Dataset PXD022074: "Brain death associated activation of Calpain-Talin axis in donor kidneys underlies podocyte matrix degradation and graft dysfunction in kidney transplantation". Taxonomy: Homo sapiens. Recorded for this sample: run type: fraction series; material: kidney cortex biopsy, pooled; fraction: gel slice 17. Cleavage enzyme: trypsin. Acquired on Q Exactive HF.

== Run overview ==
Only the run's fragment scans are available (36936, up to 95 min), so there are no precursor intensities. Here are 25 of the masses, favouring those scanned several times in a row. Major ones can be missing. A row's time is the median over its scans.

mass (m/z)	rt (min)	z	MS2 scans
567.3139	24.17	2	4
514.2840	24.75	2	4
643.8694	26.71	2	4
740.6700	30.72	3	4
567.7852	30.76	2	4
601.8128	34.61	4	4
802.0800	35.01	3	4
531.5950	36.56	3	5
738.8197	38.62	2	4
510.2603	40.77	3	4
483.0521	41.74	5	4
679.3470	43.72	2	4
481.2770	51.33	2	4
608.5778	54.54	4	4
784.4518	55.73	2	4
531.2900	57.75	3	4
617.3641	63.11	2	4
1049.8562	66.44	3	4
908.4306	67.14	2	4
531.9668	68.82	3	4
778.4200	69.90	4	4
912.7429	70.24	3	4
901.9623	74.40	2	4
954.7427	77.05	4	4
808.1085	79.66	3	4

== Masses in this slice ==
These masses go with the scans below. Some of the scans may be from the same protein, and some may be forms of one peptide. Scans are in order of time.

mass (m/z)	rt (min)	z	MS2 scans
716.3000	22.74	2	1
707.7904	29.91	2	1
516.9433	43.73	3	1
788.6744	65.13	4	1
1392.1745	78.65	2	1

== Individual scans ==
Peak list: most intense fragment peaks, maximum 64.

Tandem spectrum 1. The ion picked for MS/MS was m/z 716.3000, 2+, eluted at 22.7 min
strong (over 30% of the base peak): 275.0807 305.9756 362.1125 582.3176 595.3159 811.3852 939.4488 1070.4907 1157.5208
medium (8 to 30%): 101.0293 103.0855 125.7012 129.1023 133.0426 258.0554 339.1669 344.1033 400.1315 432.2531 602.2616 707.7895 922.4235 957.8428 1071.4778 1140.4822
Matched peaks: y1-H2O 129.1023, a1 133.0426, b2-NH3 258.0554, b2 275.0807, b3-H2O 344.1033, b3 362.1125, y3 432.2531, y4 595.3159, precursor-NH3²⁺ 707.7895, y6 811.3852, y7-NH3 922.4235, y7 939.4488, y8 1070.4907, y9-NH3 1140.4822, y9 1157.5208
ID: C[Carbamidomethyl]NSMQSEYREK - 90%

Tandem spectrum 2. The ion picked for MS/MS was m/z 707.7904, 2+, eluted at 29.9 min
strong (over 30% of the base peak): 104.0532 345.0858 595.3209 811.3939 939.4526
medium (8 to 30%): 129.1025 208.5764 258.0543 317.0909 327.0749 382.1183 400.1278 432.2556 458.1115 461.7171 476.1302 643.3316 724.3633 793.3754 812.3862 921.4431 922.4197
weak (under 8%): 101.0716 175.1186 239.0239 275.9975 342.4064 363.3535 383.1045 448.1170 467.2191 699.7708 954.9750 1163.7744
Against scan 1, this peptide measures about 17.02 Da lighter. Recurring here: that scan's y3, y4, y6 and y7. Shifted by that mass: scan 1's b2 to 258.0543, b3 to 345.0858.
Matched peaks: immonium Q 101.0716, immonium M 104.0532, y1-H2O 129.1025, b2 258.0543, a3 317.0909, b3-H2O 327.0749, b3 345.0858, y3 432.2556, b4-H2O 458.1115, y7-NH3²⁺ 461.7171, b4 476.1302, y4 595.3209, y5 724.3633, y6 811.3939, y7-H2O 921.4431, y7-NH3 922.4197, y7 939.4526
ID: C[Carbamidomethyl]N[Ammonia-loss]SMQSEYREK - 75%

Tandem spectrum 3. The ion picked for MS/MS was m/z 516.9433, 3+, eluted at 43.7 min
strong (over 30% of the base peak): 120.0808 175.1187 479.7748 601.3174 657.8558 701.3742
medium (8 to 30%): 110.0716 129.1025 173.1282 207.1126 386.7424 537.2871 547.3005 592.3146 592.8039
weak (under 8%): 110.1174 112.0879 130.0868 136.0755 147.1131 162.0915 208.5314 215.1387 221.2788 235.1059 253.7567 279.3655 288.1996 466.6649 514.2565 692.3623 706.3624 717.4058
Matched peaks: immonium R-NH3 112.0879, immonium F 120.0808, y1 175.1187, a2 207.1126, b2 235.1059, y2 288.1996, y6²⁺ 386.7424, y8²⁺ 479.7748, y9²⁺ 537.2871, y10-H2O²⁺ 592.3146, y10-NH3²⁺ 592.8039, y10²⁺ 601.3174, y11²⁺ 657.8558, y12-H2O²⁺ 692.3623, y12²⁺ 701.3742
ID: FSIQDADRQTVLR - 99%

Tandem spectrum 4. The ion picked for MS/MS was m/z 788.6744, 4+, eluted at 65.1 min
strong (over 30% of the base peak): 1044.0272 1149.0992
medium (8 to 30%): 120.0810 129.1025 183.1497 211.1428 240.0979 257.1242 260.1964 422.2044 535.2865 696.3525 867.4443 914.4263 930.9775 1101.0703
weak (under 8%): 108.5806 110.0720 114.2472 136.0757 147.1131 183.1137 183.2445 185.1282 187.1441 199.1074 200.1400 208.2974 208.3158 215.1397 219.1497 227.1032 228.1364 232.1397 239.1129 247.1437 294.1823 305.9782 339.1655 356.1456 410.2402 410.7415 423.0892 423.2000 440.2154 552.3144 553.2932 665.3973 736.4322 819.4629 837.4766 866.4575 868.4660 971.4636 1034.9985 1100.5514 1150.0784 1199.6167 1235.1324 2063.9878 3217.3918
Matched peaks: y1-H2O 129.1025, y1 147.1131, int PL-CO 183.1497, int LA 185.1282, int TI-CO 187.1441, int TP 199.1074, int QV-CO 200.1400, int PL 211.1428, int TI 215.1397, int PE 227.1032, int QV 228.1364, b2-H2O 239.1129, b2-NH3 240.0979, b2 257.1242, y2 260.1964, b3-NH3 339.1655, int PEE 356.1456, b4-NH3 440.2154, b5-H2O 552.3144, b5-NH3 553.2932, b6-H2O 665.3973, y17³⁺ 696.3525, b7-H2O 736.4322, b8-H2O 837.4766, y14²⁺ 866.4575, y15²⁺ 930.9775, y17²⁺ 1044.0272, y19²⁺ 1149.0992, y20²⁺ 1199.6167, y21²⁺ 1235.1324
ID: QQVTILATPLPEESMKQELQNLRDEIK - 90%

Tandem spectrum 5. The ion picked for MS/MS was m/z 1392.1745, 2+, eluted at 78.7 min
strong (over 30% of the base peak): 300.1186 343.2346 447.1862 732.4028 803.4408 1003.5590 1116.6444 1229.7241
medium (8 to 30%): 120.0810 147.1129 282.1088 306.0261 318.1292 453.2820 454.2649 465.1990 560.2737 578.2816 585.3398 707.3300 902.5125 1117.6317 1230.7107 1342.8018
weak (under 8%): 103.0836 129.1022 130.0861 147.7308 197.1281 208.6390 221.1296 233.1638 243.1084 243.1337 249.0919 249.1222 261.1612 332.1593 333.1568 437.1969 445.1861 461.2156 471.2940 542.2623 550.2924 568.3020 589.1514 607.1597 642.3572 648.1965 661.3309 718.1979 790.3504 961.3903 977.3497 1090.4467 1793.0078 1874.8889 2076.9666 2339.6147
Matched peaks: immonium F 120.0810, y1-H2O 129.1022, y1-NH3 130.0861, y1 147.1129, int PV 197.1281, int TF-CO 221.1296, int FL-CO 233.1638, int NQ 243.1084, int LE 243.1337, int TF 249.1222, int FL 261.1612, b3-H2O 300.1186, b3 318.1292, int AFN 333.1568, y3 343.2346, b4-H2O 447.1862, y4-H2O 453.2820, y4-NH3 454.2649, int AFNQ 461.2156, b4 465.1990, y4 471.2940, b5-H2O 560.2737, y5-NH3 568.3020, b5 578.2816, y5 585.3398, b6 707.3300, y6 732.4028, y7 803.4408, y8 902.5125, y9 1003.5590, y10 1116.6444, y11 1229.7241, y12 1342.8018
ID: DTTFLESDC[Carbamidomethyl]DEQLLITVAFNQPVK - 99%

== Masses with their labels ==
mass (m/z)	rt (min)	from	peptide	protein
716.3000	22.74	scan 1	C[Carbamidomethyl]NSMQSEYREK	STX4
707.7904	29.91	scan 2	C[Carbamidomethyl]N[Ammonia-loss]SMQSEYREK (uncertain)	STX4, if the peptide is right
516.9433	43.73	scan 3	FSIQDADRQTVLR	PLSCR3
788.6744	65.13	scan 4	QQVTILATPLPEESMKQELQNLRDEIK	STX4
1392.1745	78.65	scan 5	DTTFLESDC[Carbamidomethyl]DEQLLITVAFNQPVK	TXNL1

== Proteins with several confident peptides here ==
- Scans 1 and 4: 2 peptides of Syntaxin-4 (STX4, Q12846). These scans cover residues 65-91 and 141-151 of its 297 residues. Scan 2 may belong here too.